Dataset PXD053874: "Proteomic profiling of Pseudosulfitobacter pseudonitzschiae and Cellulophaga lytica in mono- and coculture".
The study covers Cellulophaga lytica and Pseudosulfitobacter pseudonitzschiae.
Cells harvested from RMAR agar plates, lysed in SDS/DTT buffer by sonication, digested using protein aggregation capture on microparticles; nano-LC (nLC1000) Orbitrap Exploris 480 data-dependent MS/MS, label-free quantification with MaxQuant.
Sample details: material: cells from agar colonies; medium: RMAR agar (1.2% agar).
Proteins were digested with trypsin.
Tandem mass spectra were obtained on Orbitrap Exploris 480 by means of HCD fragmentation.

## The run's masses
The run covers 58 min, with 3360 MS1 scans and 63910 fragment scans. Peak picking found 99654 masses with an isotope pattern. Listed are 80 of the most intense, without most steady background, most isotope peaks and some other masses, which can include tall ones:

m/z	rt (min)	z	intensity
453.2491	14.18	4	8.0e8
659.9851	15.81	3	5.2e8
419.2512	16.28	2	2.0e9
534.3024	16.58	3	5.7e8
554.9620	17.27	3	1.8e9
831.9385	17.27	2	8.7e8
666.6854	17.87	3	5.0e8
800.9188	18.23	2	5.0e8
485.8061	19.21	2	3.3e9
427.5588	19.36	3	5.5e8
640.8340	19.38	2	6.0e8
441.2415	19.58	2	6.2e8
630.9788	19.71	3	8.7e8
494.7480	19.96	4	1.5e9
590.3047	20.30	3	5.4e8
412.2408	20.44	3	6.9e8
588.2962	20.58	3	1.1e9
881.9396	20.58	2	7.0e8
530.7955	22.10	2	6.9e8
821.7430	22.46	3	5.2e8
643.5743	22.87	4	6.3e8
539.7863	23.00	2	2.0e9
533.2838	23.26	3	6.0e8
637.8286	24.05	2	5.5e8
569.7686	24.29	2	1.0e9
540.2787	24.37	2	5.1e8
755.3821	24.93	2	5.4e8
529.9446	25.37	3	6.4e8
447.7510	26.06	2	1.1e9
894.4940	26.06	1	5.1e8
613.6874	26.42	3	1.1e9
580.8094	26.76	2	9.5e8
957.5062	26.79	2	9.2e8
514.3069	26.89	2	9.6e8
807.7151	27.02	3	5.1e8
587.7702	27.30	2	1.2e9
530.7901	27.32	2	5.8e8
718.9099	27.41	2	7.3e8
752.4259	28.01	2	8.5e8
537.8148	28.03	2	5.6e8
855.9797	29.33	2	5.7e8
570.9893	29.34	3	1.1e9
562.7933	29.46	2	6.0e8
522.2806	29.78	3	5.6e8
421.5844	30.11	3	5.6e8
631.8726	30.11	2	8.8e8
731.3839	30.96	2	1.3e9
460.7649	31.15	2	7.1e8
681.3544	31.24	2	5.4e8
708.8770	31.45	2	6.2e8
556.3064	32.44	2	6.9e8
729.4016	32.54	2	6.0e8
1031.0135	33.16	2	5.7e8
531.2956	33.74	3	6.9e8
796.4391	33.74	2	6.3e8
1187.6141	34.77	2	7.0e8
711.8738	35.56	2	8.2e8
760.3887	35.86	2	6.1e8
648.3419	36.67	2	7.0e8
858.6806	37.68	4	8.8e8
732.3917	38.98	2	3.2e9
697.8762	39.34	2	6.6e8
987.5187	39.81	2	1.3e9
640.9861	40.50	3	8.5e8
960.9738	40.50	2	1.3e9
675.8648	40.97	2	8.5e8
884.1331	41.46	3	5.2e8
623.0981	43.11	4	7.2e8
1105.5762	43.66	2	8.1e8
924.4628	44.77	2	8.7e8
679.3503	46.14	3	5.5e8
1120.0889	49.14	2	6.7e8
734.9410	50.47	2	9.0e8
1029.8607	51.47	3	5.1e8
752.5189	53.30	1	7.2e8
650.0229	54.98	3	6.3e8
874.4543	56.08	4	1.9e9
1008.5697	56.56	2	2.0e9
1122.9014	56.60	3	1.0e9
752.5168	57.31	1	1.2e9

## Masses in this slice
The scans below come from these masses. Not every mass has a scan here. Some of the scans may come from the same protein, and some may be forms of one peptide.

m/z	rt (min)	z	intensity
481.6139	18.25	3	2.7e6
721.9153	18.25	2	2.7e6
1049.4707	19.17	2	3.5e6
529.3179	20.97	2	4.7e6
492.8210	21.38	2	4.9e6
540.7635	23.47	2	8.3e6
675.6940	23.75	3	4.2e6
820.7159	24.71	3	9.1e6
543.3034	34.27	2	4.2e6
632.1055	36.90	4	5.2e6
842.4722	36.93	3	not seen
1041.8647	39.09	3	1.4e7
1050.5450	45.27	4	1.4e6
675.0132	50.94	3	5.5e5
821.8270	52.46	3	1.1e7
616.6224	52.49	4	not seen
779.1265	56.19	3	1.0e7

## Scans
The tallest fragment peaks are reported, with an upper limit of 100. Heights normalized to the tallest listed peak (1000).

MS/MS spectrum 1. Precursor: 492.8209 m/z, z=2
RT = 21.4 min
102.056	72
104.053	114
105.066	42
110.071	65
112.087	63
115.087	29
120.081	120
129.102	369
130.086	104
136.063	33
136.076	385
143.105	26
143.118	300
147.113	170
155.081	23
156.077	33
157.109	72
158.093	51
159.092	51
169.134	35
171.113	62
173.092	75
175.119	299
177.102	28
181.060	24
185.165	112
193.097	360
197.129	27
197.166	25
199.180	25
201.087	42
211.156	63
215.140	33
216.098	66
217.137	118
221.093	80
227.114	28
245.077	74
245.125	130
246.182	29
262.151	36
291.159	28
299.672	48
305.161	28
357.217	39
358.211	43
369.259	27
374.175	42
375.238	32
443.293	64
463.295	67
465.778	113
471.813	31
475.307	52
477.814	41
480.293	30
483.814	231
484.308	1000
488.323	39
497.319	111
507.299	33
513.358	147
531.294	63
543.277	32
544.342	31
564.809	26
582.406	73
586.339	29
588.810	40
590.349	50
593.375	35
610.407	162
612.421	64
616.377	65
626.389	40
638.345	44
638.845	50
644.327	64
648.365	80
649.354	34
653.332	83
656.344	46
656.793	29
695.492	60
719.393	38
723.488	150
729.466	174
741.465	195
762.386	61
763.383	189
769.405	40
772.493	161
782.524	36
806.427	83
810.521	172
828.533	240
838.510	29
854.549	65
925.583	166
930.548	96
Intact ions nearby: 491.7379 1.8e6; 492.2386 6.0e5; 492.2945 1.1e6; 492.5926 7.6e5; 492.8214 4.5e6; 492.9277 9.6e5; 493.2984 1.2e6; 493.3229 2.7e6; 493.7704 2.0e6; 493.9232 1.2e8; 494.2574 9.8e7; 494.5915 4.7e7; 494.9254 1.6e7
ID: RVLQILSR
Match confidence: 99%
From: Chaperone protein ClpB (clpB, F0R9X4)
Identified fragments:
- immonium R-NH3, 112.087
- y1-H2O, 157.109
- y1-NH3, 158.093
- y1, 175.119
- y2-NH3, 245.125
- y2, 262.151
- y3-NH3, 358.211
- b3, 369.259
- y3, 375.238
- b4-NH3, 480.293
- parent-H2O++, 483.814
- parent-NH3++, 484.308
- y4, 488.323
- b4, 497.319
- a5, 582.406
- b5-NH3, 593.375
- b5, 610.407
- y5, 616.377
- a6, 695.492
- b6, 723.488
- y6, 729.466
- a7, 782.524
- b7, 810.521
- y7, 828.533

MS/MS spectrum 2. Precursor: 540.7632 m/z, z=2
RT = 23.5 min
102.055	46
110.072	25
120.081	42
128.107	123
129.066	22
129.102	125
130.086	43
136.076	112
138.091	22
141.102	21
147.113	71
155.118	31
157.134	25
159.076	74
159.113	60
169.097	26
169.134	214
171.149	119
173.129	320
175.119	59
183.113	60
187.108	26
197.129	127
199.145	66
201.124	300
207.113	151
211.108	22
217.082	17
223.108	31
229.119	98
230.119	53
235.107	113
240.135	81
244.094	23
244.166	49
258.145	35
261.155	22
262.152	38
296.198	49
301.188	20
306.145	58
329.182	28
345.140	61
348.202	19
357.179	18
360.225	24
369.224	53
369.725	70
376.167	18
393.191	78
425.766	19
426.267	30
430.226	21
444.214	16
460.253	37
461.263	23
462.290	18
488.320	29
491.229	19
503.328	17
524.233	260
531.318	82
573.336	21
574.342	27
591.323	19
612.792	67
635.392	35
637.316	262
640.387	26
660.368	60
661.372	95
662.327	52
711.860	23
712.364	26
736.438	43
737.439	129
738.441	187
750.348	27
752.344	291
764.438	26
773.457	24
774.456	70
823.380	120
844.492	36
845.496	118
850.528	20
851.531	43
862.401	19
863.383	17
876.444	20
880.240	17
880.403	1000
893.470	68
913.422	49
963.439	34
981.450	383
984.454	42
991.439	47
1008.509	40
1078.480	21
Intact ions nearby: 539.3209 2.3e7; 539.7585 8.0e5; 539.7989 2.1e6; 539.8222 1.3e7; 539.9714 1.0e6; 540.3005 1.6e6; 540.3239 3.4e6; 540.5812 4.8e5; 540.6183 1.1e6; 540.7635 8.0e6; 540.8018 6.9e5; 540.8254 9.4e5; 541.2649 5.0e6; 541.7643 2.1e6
ID: VTGADIMMSR
Match confidence: 99%
From: Chaperone protein ClpB (clpB, F0R9X4)
Identified fragments:
- int(GA), 129.066
- int(TG), 159.076
- a2, 173.129
- y1, 175.119
- b2-H2O, 183.113
- b2, 201.124
- int(DI), 229.119
- b3-H2O, 240.135
- int(GAD), 244.094
- b3, 258.145
- y2, 262.152
- a4, 301.188
- b4, 329.182
- int(TGAD), 345.140
- int(GADI), 357.179
- y3-NH3, 376.167
- y3, 393.191
- b5, 444.214
- y9++, 491.229
- y4, 524.233
- y5, 637.316
- y6, 752.344
- y7, 823.380
- y8-NH3, 863.383
- y8, 880.403
- y9-H2O, 963.439
- y9, 981.450
Likely interfering peptide: AYALSLAQNK/2 at m/z 539.80, with y1 147.113, b2 235.107, y2 261.155, b3 306.145, y4 460.253, y5 573.336, y6 660.368, y7 773.457, y8 844.492

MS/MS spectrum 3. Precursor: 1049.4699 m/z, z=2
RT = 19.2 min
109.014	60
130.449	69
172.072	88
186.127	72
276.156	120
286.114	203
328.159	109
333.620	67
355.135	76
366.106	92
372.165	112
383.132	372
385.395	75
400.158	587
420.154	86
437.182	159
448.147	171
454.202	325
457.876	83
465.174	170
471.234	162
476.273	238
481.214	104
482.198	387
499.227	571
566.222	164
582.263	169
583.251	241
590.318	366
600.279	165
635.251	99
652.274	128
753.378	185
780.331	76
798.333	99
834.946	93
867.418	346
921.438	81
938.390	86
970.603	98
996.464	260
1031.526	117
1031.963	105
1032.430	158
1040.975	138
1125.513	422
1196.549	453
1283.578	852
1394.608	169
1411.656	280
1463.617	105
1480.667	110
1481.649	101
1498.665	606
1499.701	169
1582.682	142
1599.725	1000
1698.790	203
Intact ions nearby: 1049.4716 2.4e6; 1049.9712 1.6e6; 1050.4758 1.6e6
ID: NGNNVTSQSAEENYNSLEK
Match confidence: 99%
From: Chaperone protein ClpB (clpB, F0R9X4)
Identified fragments:
- b2, 172.072
- y2, 276.156
- b3, 286.114
- a4, 372.165
- b4-NH3, 383.132
- b4, 400.158
- a5, 471.234
- y4, 476.273
- b5-H2O, 481.214
- b5-NH3, 482.198
- b5, 499.227
- b6-H2O, 582.263
- b6-NH3, 583.251
- y5, 590.318
- b6, 600.279
- y6, 753.378
- b8-NH3, 798.333
- y7, 867.418
- y8, 996.464
- y9, 1125.513
- y10, 1196.549
- y11, 1283.578
- y12-NH3, 1394.608
- y12, 1411.656
- y13-H2O, 1480.667
- y13-NH3, 1481.649
- y13, 1498.665
- y14-NH3, 1582.682
- y14, 1599.725
- y15, 1698.790

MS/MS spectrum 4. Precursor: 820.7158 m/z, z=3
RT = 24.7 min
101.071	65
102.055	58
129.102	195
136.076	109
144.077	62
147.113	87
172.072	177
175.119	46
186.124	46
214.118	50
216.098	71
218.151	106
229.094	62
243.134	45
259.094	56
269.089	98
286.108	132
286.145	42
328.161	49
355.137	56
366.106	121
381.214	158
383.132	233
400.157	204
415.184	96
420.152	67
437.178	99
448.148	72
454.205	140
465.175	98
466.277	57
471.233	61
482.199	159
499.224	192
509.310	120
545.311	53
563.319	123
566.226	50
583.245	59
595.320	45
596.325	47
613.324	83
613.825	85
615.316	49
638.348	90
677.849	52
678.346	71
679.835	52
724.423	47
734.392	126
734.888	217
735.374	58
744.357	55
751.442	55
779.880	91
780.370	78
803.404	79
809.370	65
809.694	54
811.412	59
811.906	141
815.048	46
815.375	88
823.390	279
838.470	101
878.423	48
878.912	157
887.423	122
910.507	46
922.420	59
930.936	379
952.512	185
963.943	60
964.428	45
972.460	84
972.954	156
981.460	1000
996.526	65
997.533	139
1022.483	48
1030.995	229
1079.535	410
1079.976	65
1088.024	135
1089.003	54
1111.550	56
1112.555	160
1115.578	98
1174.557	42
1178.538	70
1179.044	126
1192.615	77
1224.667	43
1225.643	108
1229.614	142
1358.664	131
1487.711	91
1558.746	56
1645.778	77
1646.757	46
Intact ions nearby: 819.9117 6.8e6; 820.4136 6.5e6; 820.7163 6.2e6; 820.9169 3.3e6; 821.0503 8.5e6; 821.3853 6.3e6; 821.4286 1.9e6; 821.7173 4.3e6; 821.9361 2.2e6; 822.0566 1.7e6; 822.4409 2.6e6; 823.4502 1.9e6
Relative to scan 3, the neutral mass is about 362.20 Da heavier. The peaks in common include that scan's b2, b4 and b5. Moved by the same mass: that scan's y2 to 638.348 (y5 here), y4 to 838.470 (y7 here), y5 to 952.512 (y8 here), y6 to 1115.578 (y9 here), y7 to 1229.614 (y10 here).
ID: NGNNVTSQSAEENYNSLEKYAK
Match confidence: 99%
From: Chaperone protein ClpB (clpB, F0R9X4)
Identified fragments:
- immonium Q, 101.071
- immonium E, 102.055
- y1-H2O, 129.102
- immonium Y, 136.076
- a2, 144.077
- y1, 147.113
- b2, 172.072
- int(NV-CO), 186.124
- int(NV), 214.118
- int(SQ), 216.098
- y2, 218.151
- int(NN), 229.094
- int(LE), 243.134
- int(EE), 259.094
- b3-NH3, 269.089
- int(NNV), 328.161
- y3, 381.214
- b4-NH3, 383.132
- b4, 400.157
- a5, 471.233
- b5-NH3, 482.199
- b5, 499.224
- y4, 509.310
- b6-NH3, 583.245
- y10++, 615.316
- y5, 638.348
- y11++, 679.835
- y12++, 744.357
- y6, 751.442
- y13++, 779.880
- parent-NH3+++, 815.048
- b8, 815.375
- y14++, 823.390
- y7, 838.470
- y15-H2O++, 878.423
- y15-NH3++, 878.912
- y15++, 887.423
- y16-NH3++, 922.420
- y16++, 930.936
- y8, 952.512
- y17-H2O++, 972.460
- y17-NH3++, 972.954
- y17++, 981.460
- y18-NH3++, 1022.483
- y18++, 1030.995
- y19++, 1088.024
- y9, 1115.578
- y10, 1229.614
- y11, 1358.664
- y12, 1487.711
- y13, 1558.746
- y14, 1645.778

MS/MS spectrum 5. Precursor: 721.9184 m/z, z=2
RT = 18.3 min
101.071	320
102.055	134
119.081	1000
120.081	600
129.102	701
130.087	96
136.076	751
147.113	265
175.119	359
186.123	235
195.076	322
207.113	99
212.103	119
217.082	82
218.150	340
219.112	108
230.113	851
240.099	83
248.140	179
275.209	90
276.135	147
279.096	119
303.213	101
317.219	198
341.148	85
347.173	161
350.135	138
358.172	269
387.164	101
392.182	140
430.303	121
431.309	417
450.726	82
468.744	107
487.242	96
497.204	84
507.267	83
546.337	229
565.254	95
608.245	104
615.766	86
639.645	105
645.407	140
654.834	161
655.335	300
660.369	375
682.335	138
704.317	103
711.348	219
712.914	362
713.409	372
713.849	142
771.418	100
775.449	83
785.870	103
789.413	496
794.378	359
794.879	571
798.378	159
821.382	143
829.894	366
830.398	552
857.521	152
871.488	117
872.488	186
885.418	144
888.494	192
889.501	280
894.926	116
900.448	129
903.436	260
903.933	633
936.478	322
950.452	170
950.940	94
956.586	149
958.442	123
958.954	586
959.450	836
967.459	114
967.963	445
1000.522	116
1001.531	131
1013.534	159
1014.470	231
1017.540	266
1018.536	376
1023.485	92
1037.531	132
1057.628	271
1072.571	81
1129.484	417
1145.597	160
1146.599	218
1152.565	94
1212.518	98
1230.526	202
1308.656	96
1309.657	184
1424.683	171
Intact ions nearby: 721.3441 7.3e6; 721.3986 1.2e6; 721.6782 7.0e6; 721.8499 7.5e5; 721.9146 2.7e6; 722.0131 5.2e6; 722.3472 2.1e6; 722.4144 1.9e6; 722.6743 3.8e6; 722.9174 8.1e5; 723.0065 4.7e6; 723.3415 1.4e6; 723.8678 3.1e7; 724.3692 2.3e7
ID: EAGKTVNEAIIVAK
Match confidence: 99%
From: Chaperone protein ClpB (clpB, F0R9X4)
Identified fragments:
- a1, 102.055
- y1-H2O, 129.102
- y1-NH3, 130.087
- y1, 147.113
- y2, 218.150
- a3, 230.113
- b3-H2O, 240.099
- y3, 317.219
- y4, 430.303
- b9++, 450.726
- b10++, 507.267
- parent-H2O++, 712.914
- parent-NH3++, 713.409
- y8, 857.521
- b9, 900.448
- y9, 956.586
- b10, 1013.534
- y10, 1057.628
Likely interfering peptide: TQQFAYDYQENEVDKKR/3 at m/z 721.35, with y1 175.119, y2 303.213, b3 358.172, y3 431.309, y4 546.337, y5 645.407, y7 888.494, y8 1017.540, y9 1145.597, y10 1308.656

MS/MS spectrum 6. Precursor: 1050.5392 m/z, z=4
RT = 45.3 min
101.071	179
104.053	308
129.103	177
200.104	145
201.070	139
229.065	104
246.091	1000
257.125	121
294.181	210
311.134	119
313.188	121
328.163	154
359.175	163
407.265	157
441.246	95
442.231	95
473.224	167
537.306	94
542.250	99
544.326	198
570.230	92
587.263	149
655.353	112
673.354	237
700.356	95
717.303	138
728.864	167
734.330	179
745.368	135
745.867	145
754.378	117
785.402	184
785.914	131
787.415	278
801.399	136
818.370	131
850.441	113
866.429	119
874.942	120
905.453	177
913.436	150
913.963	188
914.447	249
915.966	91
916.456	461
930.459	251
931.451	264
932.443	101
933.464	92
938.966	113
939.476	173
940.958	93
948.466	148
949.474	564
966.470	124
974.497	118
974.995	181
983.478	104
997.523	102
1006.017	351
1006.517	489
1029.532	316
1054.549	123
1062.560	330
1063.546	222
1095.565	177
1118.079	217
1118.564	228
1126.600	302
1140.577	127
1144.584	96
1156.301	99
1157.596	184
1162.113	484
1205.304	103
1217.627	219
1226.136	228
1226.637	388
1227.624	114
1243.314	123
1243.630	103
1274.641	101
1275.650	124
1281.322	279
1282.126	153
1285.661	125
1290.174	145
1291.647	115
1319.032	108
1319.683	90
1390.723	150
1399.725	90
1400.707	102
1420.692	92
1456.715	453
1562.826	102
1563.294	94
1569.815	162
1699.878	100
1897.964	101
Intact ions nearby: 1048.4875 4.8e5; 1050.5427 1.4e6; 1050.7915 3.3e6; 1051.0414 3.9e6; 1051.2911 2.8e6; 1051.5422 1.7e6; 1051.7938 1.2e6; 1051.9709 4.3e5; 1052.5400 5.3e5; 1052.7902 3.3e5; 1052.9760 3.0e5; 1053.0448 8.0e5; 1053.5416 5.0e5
ID: MNINNFTIKSQESLQQAQLLAQELGNQQIENEHLFK
Match confidence: 99%
From: Chaperone protein ClpB (clpB, F0R9X4)
Identified fragments:
- immonium Q, 101.071
- immonium M, 104.053
- y1-H2O, 129.103
- int(QA), 200.104
- b2-NH3, 229.065
- b2, 246.091
- int(QQ), 257.125
- y2, 294.181
- int(AQL), 313.188
- int(QQA), 328.163
- b3, 359.175
- y3, 407.265
- int(LQQA), 441.246
- int(LAQE), 442.231
- b4, 473.224
- y4, 544.326
- b5-NH3, 570.230
- b5, 587.263
- y5-H2O, 655.353
- y5, 673.354
- y11++, 700.356
- b6-NH3, 717.303
- y12++, 728.864
- b6, 734.330
- b13-H2O++, 745.368
- b13-H2O++ M+1, 745.867
- b13++, 754.378
- y13++, 785.402
- y6, 787.415
- b15-NH3++, 866.429
- b15++, 874.942
- y15-NH3++, 905.453
- y15++, 913.963
- y7, 916.456
- b8-H2O, 930.459
- b8-NH3, 931.451
- b16++, 938.966
- b16++ M+1, 939.476
- y16-NH3++, 940.958
- b8, 948.466
- y16++, 949.474
- b17++, 974.497
- b17++ M+1, 974.995
- y17++, 1006.017
- y17++ M+1, 1006.517
- y8, 1029.532
- y18++, 1062.560
- y19-NH3++, 1118.079
- y19++, 1126.600
- y9-NH3, 1140.577
- y9, 1157.596
- y20++, 1162.113
- y21-NH3++, 1217.627
- y21++, 1226.136
- y21++ M+1, 1226.637
- b11-NH3, 1274.641
- b11-NH3 M+1, 1275.650
- y10, 1285.661
- y22++, 1290.174
- b11, 1291.647
- b25++, 1400.707
- b12, 1420.692
- y12, 1456.715
- y13, 1569.815
- y16, 1897.964

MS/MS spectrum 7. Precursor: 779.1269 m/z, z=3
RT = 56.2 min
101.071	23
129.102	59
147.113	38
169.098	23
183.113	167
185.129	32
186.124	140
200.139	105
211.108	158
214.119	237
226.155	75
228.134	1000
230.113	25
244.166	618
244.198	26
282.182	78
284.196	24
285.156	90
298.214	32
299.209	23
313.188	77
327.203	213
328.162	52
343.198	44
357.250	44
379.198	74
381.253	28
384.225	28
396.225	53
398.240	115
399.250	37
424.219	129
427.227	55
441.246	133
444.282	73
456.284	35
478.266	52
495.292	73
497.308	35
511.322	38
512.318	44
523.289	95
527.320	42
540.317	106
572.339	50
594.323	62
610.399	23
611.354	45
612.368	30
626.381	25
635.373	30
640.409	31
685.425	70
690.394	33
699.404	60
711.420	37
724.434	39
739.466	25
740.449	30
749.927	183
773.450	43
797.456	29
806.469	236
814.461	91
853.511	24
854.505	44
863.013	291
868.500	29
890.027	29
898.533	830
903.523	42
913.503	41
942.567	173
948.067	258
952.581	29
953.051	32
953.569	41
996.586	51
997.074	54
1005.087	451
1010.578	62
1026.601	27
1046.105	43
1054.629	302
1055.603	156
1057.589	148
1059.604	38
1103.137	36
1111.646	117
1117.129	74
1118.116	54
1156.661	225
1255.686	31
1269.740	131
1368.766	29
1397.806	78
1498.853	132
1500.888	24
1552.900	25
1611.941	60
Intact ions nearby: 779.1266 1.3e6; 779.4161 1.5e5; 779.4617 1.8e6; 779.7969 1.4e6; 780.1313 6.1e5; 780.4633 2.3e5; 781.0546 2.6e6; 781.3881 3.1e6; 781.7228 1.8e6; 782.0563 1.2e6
ID: LNVNVALLTQIVDKELQSLPK
Match confidence: 99%
From: Chaperone protein ClpB (clpB, F0R9X4)
Identified fragments:
- immonium Q, 101.071
- y1-H2O, 129.102
- y1, 147.113
- int(AL), 185.129
- int(NV-CO), 186.124
- a2, 200.139
- b2-NH3, 211.108
- int(NV), 214.119
- y2-H2O, 226.155
- b2, 228.134
- int(TQ), 230.113
- y2, 244.166
- int(VAL), 284.196
- int(NVA), 285.156
- int(ALL), 298.214
- a3, 299.209
- int(VNV), 313.188
- b3, 327.203
- int(NVN), 328.162
- int(LTQ), 343.198
- y3, 357.250
- int(VNVA), 384.225
- int(NVAL), 398.240
- b4-NH3, 424.219
- b4, 441.246
- y4, 444.282
- int(LLTQ), 456.284
- a5, 512.318
- b5-NH3, 523.289
- b5, 540.317
- y5, 572.339
- b6-NH3, 594.323
- b6, 611.354
- y11++, 635.373
- y6, 685.425
- y12-H2O++, 690.394
- y12++, 699.404
- b7, 724.434
- y13++, 749.927
- parent-NH3+++, 773.450
- y14++, 806.469
- y7, 814.461
- y15-NH3++, 854.505
- y15++, 863.013
- y16-NH3++, 890.027
- y16++, 898.533
- y8, 942.567
- y17++, 948.067
- y18++, 1005.087
- y19-NH3++, 1046.105
- y19++, 1054.629
- y9, 1057.589
- y20-NH3++, 1103.137
- y20++, 1111.646
- y10, 1156.661
- y11, 1269.740
- y12, 1397.806
- y13, 1498.853
- y14, 1611.941

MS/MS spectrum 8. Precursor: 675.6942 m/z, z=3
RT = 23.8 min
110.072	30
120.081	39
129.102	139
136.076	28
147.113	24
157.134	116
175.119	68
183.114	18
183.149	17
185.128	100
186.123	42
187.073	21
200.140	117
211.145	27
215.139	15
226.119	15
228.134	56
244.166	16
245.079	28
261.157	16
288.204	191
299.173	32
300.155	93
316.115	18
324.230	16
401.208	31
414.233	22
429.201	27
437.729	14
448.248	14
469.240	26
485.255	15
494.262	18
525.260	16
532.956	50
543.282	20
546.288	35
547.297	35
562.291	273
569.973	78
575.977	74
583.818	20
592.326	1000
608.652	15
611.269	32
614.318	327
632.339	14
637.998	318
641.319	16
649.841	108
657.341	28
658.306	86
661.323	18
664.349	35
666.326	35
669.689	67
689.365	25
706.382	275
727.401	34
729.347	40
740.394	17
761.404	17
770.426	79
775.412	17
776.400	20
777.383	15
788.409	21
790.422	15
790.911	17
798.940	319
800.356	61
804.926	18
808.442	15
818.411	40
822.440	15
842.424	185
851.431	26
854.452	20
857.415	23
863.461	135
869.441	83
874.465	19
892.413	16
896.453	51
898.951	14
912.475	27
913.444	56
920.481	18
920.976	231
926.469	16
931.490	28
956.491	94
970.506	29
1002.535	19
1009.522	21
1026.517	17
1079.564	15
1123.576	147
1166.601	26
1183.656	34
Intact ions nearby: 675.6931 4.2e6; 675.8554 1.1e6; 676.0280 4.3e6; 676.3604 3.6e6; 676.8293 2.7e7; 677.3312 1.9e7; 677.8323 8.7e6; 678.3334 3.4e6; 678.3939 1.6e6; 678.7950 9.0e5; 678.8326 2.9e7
ID: LADEGKLDPVIGRDEEIR
Match confidence: 99%
From: Chaperone protein ClpB (clpB, F0R9X4)
Identified fragments:
- a2, 157.134
- y1, 175.119
- b2, 185.128
- int(GK), 186.123
- int(AD), 187.073
- int(DE), 245.079
- y2, 288.204
- b3, 300.155
- int(ADE), 316.115
- int(GKLD), 414.233
- b4, 429.201
- y7++, 437.729
- y8-H2O++, 485.255
- y8++, 494.262
- y4, 546.288
- y15+++, 575.977
- y10-NH3++, 583.818
- y10++, 592.326
- b6, 614.318
- y17+++, 637.998
- y11-NH3++, 641.319
- y11++, 649.841
- y5, 661.323
- parent-H2O+++, 669.689
- y12++, 706.382
- b7, 727.401
- b14++, 740.394
- y13++, 770.426
- y14-NH3++, 790.422
- y14++, 798.940
- b15++, 804.926
- b8, 842.424
- y15-H2O++, 854.452
- y7-NH3, 857.415
- y15++, 863.461
- b16++, 869.441
- y16-NH3++, 912.475
- y16++, 920.976
- y17++, 956.491
- y8-NH3, 970.506
- y10-NH3, 1166.601
- y10, 1183.656

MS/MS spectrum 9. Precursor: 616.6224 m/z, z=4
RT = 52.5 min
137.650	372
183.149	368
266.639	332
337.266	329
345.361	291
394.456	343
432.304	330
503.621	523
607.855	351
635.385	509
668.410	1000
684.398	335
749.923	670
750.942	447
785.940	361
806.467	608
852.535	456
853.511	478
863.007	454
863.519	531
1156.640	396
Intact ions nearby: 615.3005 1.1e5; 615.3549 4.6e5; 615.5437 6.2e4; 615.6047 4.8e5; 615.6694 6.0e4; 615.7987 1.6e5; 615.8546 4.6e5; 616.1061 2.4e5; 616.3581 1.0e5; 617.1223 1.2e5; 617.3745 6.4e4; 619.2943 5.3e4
Relative to scan 7, this peptide measures about 128.10 Da heavier. The peaks in common include scan 7's y10, y11++, y13++, y14++ and y15++. Moved by the same mass: that scan's b5 to 668.410 (b6 here), b7 to 852.535 (b8 here).
ID: KLNVNVALLTQIVDKELQSLPK
Match confidence: 90%
From: Chaperone protein ClpB (clpB, F0R9X4)
Identified fragments:
- y11++, 635.385
- b6, 668.410
- y13++, 749.923
- y14++, 806.467
- b8, 852.535
- y15++, 863.007
- y10, 1156.640

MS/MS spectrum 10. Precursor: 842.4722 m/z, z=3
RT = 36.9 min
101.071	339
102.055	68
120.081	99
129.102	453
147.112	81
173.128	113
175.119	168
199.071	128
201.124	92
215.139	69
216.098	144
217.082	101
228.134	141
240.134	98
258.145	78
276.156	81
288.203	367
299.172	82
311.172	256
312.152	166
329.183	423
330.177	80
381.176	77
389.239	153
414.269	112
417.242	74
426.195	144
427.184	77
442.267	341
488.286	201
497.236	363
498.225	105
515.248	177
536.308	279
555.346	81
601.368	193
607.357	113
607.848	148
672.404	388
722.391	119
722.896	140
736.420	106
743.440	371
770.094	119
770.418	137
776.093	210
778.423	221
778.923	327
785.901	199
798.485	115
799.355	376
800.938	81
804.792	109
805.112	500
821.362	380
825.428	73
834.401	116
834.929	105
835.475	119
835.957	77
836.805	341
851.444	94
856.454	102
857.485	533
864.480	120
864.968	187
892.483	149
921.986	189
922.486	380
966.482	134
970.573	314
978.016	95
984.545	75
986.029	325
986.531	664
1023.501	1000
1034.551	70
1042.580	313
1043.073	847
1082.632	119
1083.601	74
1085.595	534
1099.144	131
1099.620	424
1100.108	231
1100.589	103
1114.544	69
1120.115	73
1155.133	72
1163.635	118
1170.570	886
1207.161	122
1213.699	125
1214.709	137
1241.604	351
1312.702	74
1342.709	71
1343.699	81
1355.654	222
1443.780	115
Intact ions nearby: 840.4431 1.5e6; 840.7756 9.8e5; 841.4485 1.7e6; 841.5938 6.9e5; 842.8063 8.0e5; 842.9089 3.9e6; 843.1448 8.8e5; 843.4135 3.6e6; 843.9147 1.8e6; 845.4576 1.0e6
ID: ISQILKDQGVTEKDLNAAIAELR
Match confidence: 99%
From: Chaperone protein ClpB (clpB, F0R9X4)
Identified fragments:
- immonium Q, 101.071
- immonium E, 102.055
- a2, 173.128
- y1, 175.119
- b2, 201.124
- int(GVT-H2O), 240.134
- int(GVT), 258.145
- y2, 288.203
- int(LNA), 299.172
- b3-H2O, 311.172
- b3-NH3, 312.152
- b3, 329.183
- a4, 414.269
- y3, 417.242
- b4, 442.267
- y4, 488.286
- b5, 555.346
- y5, 601.368
- y11++, 607.357
- y6, 672.404
- y13++, 722.391
- y13++ M+1, 722.896
- y7, 743.440
- b14++, 778.423
- b14++ M+1, 778.923
- b7, 798.485
- parent-NH3+++, 836.805
- y8, 857.485
- y16++, 864.480
- y17++, 921.986
- y17++ M+1, 922.486
- y9, 970.573
- y18++, 986.029
- y18++ M+1, 986.531
- y19++, 1042.580
- b10, 1082.632
- y10, 1085.595
- y11, 1213.699
- y11 M+1, 1214.709
- b12, 1312.702
- y12, 1342.709
- y13, 1443.780
Likely interfering peptide: ESLNAFGDDTVFLEK/2 at m/z 842.91, with y1 147.112, b2 217.082, y2 276.156, y3 389.239, b5 515.248, y4 536.308, y8 966.482, y9 1023.501, y10 1170.570, y11 1241.604, y12 1355.654

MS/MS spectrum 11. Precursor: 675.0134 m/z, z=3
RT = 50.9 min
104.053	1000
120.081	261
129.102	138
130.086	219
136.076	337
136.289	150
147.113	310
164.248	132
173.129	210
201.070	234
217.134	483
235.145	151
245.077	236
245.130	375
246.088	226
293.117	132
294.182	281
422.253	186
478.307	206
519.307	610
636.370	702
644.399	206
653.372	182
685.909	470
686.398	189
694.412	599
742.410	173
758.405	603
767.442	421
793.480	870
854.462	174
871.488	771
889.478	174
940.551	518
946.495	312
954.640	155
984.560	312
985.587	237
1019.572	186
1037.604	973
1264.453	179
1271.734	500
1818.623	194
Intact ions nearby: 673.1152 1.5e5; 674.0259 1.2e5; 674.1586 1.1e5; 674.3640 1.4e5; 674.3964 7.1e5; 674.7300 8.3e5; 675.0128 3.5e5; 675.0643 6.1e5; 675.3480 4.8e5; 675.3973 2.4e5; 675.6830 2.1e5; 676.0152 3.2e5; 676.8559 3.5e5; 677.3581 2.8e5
ID: MNDEYVSTEHLLLAIFK
Match confidence: 99%
From: Chaperone protein ClpB (clpB, F0R9X4)
Identified fragments:
- immonium M, 104.053
- immonium F, 120.081
- y1-H2O, 129.102
- y1-NH3, 130.086
- immonium Y, 136.076
- y1, 147.113
- b2, 246.088
- y2, 294.182
- y4, 478.307
- y11++, 636.370
- y12++, 685.909
- y13++, 767.442
- y15++, 889.478
- y16++, 946.495
- y11, 1271.734
Likely interfering peptide: LSSNDKILLPFVSSFLIK/3 at m/z 674.40, with y6 694.412, b7 758.405, y7 793.480, b8 871.488, y8 940.551, y9 1037.604

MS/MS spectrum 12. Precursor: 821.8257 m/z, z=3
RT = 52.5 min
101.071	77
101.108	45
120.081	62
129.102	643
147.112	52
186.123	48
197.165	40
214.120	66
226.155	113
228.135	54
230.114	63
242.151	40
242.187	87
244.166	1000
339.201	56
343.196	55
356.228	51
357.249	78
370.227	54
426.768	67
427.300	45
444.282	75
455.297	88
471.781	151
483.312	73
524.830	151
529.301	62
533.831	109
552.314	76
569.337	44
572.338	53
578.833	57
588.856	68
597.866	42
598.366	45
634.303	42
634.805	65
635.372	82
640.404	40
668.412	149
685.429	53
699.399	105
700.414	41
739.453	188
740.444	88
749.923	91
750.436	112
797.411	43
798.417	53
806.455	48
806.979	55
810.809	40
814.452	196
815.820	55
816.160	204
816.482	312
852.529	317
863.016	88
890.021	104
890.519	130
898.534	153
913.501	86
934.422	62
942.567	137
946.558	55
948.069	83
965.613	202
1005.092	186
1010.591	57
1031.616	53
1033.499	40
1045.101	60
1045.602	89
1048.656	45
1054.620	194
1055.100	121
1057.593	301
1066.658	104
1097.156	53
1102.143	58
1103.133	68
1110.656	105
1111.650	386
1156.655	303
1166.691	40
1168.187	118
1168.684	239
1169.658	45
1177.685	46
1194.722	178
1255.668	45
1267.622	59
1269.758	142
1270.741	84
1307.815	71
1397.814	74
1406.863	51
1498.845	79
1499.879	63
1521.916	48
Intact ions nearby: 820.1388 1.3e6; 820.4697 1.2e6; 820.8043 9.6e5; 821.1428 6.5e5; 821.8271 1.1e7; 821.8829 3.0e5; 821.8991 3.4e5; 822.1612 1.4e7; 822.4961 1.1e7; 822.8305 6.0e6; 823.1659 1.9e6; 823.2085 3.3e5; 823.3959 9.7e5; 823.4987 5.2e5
Same neutral mass as scan 9, in a different charge state and at about the same time. Shared peaks include that scan's b6, b8, y10, y11++, y13++, y14++ and y15++.
ID: KLNVNVALLTQIVDKELQSLPK
Match confidence: 99%
From: Chaperone protein ClpB (clpB, F0R9X4)
Identified fragments:
- immonium Q, 101.071
- a1, 101.108
- y1-H2O, 129.102
- y1, 147.112
- int(NV-CO), 186.123
- int(NV), 214.120
- y2-H2O, 226.155
- int(LN), 228.135
- int(TQ), 230.114
- int(QI), 242.151
- b2, 242.187
- y2, 244.166
- b3-NH3, 339.201
- int(LTQ), 343.196
- b3, 356.228
- y3, 357.249
- b7++, 370.227
- b8++, 426.768
- a4, 427.300
- y4, 444.282
- b4, 455.297
- y8++, 471.781
- b9++, 483.312
- b10-H2O++, 524.830
- y9++, 529.301
- b10++, 533.831
- b5-NH3, 552.314
- b5, 569.337
- y5, 572.338
- y10++, 578.833
- b11-H2O++, 588.856
- b11++, 597.866
- b11++ M+1, 598.366
- y11++, 635.372
- b6, 668.412
- y6, 685.429
- y12++, 699.399
- b7, 739.453
- y13++, 749.923
- y14++, 806.455
- y7, 814.452
- parent-H2O+++, 815.820
- parent-NH3+++, 816.160
- b15-H2O++, 816.482
- b8, 852.529
- y15++, 863.016
- b16++, 890.021
- b16++ M+1, 890.519
- y16++, 898.534
- y8, 942.567
- b17++, 946.558
- y17++, 948.069
- b9, 965.613
- y18++, 1005.092
- b18++, 1010.591
- b19-H2O++, 1045.101
- b19-NH3++, 1045.602
- b10-H2O, 1048.656
- y19++, 1054.620
- y9, 1057.593
- b10, 1066.658
- b20-NH3++, 1102.143
- y20-NH3++, 1103.133
- b20++, 1110.656
- y20++, 1111.650
- y10, 1156.655
- y21++, 1168.187
- y21++ M+1, 1168.684
- b11-NH3, 1177.685
- b11, 1194.722
- y11, 1269.758
- b12, 1307.815
- y12, 1397.814
- b13, 1406.863
- y13, 1498.845
- b14, 1521.916

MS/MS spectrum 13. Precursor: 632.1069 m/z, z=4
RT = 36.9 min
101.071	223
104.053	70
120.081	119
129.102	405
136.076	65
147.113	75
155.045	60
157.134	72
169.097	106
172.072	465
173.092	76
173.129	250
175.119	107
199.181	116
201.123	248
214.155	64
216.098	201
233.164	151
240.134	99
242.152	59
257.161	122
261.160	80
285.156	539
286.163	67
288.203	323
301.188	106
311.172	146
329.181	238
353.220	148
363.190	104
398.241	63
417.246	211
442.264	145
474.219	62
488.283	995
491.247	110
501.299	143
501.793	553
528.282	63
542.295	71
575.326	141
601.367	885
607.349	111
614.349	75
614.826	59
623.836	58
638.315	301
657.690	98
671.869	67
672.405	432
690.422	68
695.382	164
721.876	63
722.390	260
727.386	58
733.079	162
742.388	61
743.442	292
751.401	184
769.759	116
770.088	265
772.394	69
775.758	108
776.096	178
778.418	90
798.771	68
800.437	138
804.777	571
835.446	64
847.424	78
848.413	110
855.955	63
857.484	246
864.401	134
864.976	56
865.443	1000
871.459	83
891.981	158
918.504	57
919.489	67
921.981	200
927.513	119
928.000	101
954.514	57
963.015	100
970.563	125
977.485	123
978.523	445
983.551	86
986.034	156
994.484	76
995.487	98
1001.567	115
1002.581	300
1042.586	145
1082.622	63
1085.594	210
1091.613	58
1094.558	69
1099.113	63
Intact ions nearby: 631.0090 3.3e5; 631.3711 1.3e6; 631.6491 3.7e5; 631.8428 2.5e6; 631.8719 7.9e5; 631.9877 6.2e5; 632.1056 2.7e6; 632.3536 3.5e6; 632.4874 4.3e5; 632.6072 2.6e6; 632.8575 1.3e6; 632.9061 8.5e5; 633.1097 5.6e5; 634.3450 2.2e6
Same neutral mass as scan 10, at another charge and at about the same time. The peaks in common include that scan's y7, y8, y9, y10, y11++, y13++, y17++ and y18++.
ID: ISQILKDQGVTEKDLNAAIAELR
Match confidence: 99%
From: Chaperone protein ClpB (clpB, F0R9X4)
Identified fragments:
- immonium Q, 101.071
- a2, 173.129
- y1, 175.119
- b2, 201.123
- int(QI-CO), 214.155
- int(SQ), 216.098
- int(QI), 242.152
- y2, 288.203
- y5++, 301.188
- b3-H2O, 311.172
- b3, 329.181
- y3, 417.246
- b4, 442.264
- int(TEKD), 474.219
- y4, 488.283
- y5, 601.367
- y11++, 607.349
- y18+++, 657.690
- y12++, 671.869
- y6, 672.405
- y19+++, 695.382
- y13++, 722.390
- y20+++, 733.079
- y7, 743.442
- y21+++, 775.758
- y21+++ M+1, 776.096
- b14++, 778.418
- y15++, 800.437
- y22+++, 804.777
- y16-NH3++, 855.955
- y8, 857.484
- b16++, 891.981
- b17-H2O++, 918.504
- y17++, 921.981
- b18-NH3++, 954.514
- b18++, 963.015
- y9, 970.563
- b9, 983.551
- y18++, 986.034
- b10, 1082.622
- y10, 1085.594
- y20++, 1099.113
Likely interfering peptide: GNLINLFQTDK/2 at m/z 631.84, with y1 147.113, b2 172.072, b3 285.156, y3 363.190, b4 398.241, y4 491.247, y5 638.315, y6 751.401, y7 865.443, y8 978.523, y9 1091.613

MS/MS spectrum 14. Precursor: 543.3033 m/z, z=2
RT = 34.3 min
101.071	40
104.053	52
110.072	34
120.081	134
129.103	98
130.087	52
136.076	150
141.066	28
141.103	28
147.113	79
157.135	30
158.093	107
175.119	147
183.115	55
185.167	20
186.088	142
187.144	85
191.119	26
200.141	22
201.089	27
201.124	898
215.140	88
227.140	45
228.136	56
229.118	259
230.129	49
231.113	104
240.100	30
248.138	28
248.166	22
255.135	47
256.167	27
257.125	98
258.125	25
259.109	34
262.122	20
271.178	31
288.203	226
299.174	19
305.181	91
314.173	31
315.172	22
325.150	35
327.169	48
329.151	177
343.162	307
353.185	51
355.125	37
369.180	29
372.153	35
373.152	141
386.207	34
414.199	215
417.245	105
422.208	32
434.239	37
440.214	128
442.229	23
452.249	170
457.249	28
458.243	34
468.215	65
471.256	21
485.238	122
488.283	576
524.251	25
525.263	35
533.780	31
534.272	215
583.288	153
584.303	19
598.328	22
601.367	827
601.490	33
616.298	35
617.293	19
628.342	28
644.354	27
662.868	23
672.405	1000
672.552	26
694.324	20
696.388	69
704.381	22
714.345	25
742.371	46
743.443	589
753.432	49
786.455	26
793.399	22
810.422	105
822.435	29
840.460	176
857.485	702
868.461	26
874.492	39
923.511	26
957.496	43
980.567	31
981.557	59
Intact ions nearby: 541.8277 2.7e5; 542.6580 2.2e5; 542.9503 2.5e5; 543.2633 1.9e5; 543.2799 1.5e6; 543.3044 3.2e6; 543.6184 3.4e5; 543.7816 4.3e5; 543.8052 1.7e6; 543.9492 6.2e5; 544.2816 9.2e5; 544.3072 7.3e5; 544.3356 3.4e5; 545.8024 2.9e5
Compared with scan 10, the neutral mass is about 1439.80 Da lighter. Shared peaks include that scan's y1, y2, y3, y4, y5, y6, y7 and y8.
ID: DLNAAIAELR
Match confidence: 99%
From: Chaperone protein ClpB (clpB, F0R9X4)
Identified fragments:
- y1-NH3, 158.093
- y1, 175.119
- int(NA), 186.088
- int(LN-CO), 200.141
- int(AE), 201.089
- a2, 201.124
- int(LN), 228.136
- b2, 229.118
- int(AAI), 256.167
- int(NAA), 257.125
- y2-NH3, 271.178
- y2, 288.203
- int(LNA), 299.174
- int(IAE), 314.173
- b3-H2O, 325.150
- b3, 343.162
- a4, 386.207
- b4, 414.199
- y3, 417.245
- b5-NH3, 468.215
- y4-NH3, 471.256
- b5, 485.238
- y4, 488.283
- y5, 601.367
- y6, 672.405
- y7, 743.443
- y8-NH3, 840.460
- y8, 857.485
Likely interfering peptide: QFNLMFGTK/2 at m/z 543.28, with y1 147.113, y3 305.181, y4 452.249, y5 583.288, y7 810.422

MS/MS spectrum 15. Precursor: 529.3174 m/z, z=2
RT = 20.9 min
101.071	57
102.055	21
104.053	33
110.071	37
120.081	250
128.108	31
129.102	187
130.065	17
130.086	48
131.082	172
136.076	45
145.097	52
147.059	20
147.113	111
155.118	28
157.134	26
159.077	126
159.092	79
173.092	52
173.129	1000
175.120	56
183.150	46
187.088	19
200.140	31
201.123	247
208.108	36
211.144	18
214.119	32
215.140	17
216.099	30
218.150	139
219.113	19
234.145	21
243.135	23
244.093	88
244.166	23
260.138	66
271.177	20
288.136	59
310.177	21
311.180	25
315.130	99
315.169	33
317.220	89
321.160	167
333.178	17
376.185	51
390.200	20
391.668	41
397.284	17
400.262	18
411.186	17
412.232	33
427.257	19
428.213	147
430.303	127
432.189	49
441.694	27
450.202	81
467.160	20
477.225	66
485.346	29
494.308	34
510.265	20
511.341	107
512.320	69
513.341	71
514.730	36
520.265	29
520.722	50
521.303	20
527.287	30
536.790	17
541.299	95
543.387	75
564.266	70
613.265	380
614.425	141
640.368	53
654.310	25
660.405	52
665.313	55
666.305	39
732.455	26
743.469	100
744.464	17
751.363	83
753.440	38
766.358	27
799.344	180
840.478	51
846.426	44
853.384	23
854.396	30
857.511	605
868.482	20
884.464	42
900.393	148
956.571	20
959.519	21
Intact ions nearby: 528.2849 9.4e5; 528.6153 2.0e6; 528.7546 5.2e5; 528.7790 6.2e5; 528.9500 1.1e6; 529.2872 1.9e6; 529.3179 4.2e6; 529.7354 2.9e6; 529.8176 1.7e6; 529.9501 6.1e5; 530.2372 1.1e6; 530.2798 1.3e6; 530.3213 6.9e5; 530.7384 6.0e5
Compared with scan 5, the neutral mass is about 385.20 Da lighter. Recurring here: scan 5's y1, y2, y3, y4, y8 and y9.
ID: TVNEAIIVAK
Match confidence: 99%
From: Chaperone protein ClpB (clpB, F0R9X4)
Identified fragments:
- immonium E, 102.055
- y1-H2O, 129.102
- y1-NH3, 130.086
- y1, 147.113
- a2, 173.129
- y2-H2O, 200.140
- b2, 201.123
- y2, 218.150
- int(NEA), 315.130
- b3, 315.169
- y3, 317.220
- int(AIIV), 397.284
- int(EAII), 427.257
- int(NEAI), 428.213
- y4, 430.303
- y5, 543.387
- y6, 614.425
- y7, 743.469
- b8, 840.478
- y8, 857.511
- y9, 956.571

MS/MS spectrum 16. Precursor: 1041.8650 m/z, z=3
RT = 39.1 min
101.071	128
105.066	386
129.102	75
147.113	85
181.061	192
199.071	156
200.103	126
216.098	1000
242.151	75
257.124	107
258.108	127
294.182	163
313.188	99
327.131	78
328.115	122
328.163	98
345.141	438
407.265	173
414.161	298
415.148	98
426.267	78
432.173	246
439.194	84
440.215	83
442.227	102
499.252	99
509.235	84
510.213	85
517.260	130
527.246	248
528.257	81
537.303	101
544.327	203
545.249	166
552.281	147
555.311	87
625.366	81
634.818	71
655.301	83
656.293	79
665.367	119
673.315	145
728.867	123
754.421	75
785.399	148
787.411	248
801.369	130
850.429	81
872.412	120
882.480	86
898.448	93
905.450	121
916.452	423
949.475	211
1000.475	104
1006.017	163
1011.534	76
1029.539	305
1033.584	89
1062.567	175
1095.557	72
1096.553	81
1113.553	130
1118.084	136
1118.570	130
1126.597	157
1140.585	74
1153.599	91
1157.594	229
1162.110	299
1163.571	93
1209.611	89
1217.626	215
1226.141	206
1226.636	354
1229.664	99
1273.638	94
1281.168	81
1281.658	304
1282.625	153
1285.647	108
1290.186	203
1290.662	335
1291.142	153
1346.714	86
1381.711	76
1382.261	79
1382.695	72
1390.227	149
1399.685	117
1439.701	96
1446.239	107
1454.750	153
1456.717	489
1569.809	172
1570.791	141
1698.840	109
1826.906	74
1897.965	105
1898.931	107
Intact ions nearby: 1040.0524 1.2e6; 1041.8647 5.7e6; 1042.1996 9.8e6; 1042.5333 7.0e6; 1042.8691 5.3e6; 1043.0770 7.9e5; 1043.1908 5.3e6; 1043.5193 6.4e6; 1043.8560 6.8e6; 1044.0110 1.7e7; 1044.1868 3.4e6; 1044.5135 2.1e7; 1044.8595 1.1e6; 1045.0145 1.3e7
Against scan 6, the neutral mass is about 1075.55 Da lighter. Shared peaks include scan 6's y16, y16++, y17++, y18++, y19++, y20++, y21++ and y22++. Shifted by that mass: that scan's b11 to 216.098 (b2 here), b12 to 345.141 (b3 here).
ID: SQESLQQAQLLAQELGNQQIENEHLFK
Match confidence: 99%
From: Chaperone protein ClpB (clpB, F0R9X4)
Identified fragments:
- immonium Q, 101.071
- y1-H2O, 129.102
- y1, 147.113
- b2-NH3, 199.071
- int(QA), 200.103
- b2, 216.098
- int(LQ), 242.151
- int(QQ), 257.124
- int(QE), 258.108
- y2, 294.182
- int(AQL), 313.188
- b3-H2O, 327.131
- b3-NH3, 328.115
- int(QQA), 328.163
- b3, 345.141
- y3, 407.265
- b4-H2O, 414.161
- b4-NH3, 415.148
- b4, 432.173
- int(LAQE), 442.227
- int(QQIE), 499.252
- a5, 517.260
- b5-H2O, 527.246
- y4, 544.327
- b5, 545.249
- y10-NH3++, 634.818
- b6-H2O, 655.301
- b6-NH3, 656.293
- b6, 673.315
- y12++, 728.867
- y13++, 785.399
- y6, 787.411
- b7, 801.369
- b8, 872.412
- y7-H2O, 898.448
- y15-NH3++, 905.450
- y7, 916.452
- y16++, 949.475
- b9, 1000.475
- y17++, 1006.017
- y8-H2O, 1011.534
- y8, 1029.539
- y18++, 1062.567
- b10-H2O, 1095.557
- b10-H2O M+1, 1096.553
- b10, 1113.553
- y19-NH3++, 1118.084
- y19++, 1126.597
- y9-NH3, 1140.585
- y20-NH3++, 1153.599
- y9, 1157.594
- y20++, 1162.110
- b11-NH3, 1209.611
- y21-NH3++, 1217.626
- y21++, 1226.141
- b11, 1226.636
- y22-H2O++, 1281.168
- y22-NH3++, 1281.658
- y10, 1285.647
- y22++, 1290.186
- y23++, 1346.714
- y11-H2O, 1381.711
- y11-NH3, 1382.695
- y24++, 1390.227
- y11, 1399.685
- y12-NH3, 1439.701
- y25-NH3++, 1446.239
- y25++, 1454.750
- y12, 1456.717
- y13, 1569.809
- y14, 1698.840
- y15, 1826.906
- y16, 1897.965

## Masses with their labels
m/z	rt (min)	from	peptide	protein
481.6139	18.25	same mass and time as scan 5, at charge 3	EAGKTVNEAIIVAK	clpB
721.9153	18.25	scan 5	EAGKTVNEAIIVAK	clpB
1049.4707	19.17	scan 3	NGNNVTSQSAEENYNSLEK	clpB
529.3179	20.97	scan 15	TVNEAIIVAK	clpB
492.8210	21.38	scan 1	RVLQILSR	clpB
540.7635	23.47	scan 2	VTGADIMMSR	clpB
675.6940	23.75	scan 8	LADEGKLDPVIGRDEEIR	clpB
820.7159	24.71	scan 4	NGNNVTSQSAEENYNSLEKYAK	clpB
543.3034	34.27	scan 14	DLNAAIAELR	clpB
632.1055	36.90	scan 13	ISQILKDQGVTEKDLNAAIAELR	clpB
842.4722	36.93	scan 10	ISQILKDQGVTEKDLNAAIAELR	clpB
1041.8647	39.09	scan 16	SQESLQQAQLLAQELGNQQIENEHLFK	clpB
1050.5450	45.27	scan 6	MNINNFTIKSQESLQQAQLLAQELGNQQIENEHLFK	clpB
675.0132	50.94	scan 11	MNDEYVSTEHLLLAIFK	clpB
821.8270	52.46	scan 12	KLNVNVALLTQIVDKELQSLPK	clpB
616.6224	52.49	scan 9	KLNVNVALLTQIVDKELQSLPK	clpB
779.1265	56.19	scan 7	LNVNVALLTQIVDKELQSLPK	clpB

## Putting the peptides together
- Scans 1, 2, 3, 4, 5, 6, 7, 8, 9, 10, 11, 12, 13, 14, 15 and 16: 14 peptides of Chaperone protein ClpB (clpB, F0R9X4). These scans cover residues 1-36, 52-97, 99-115, 120-164 and 169-194 of its 862 residues.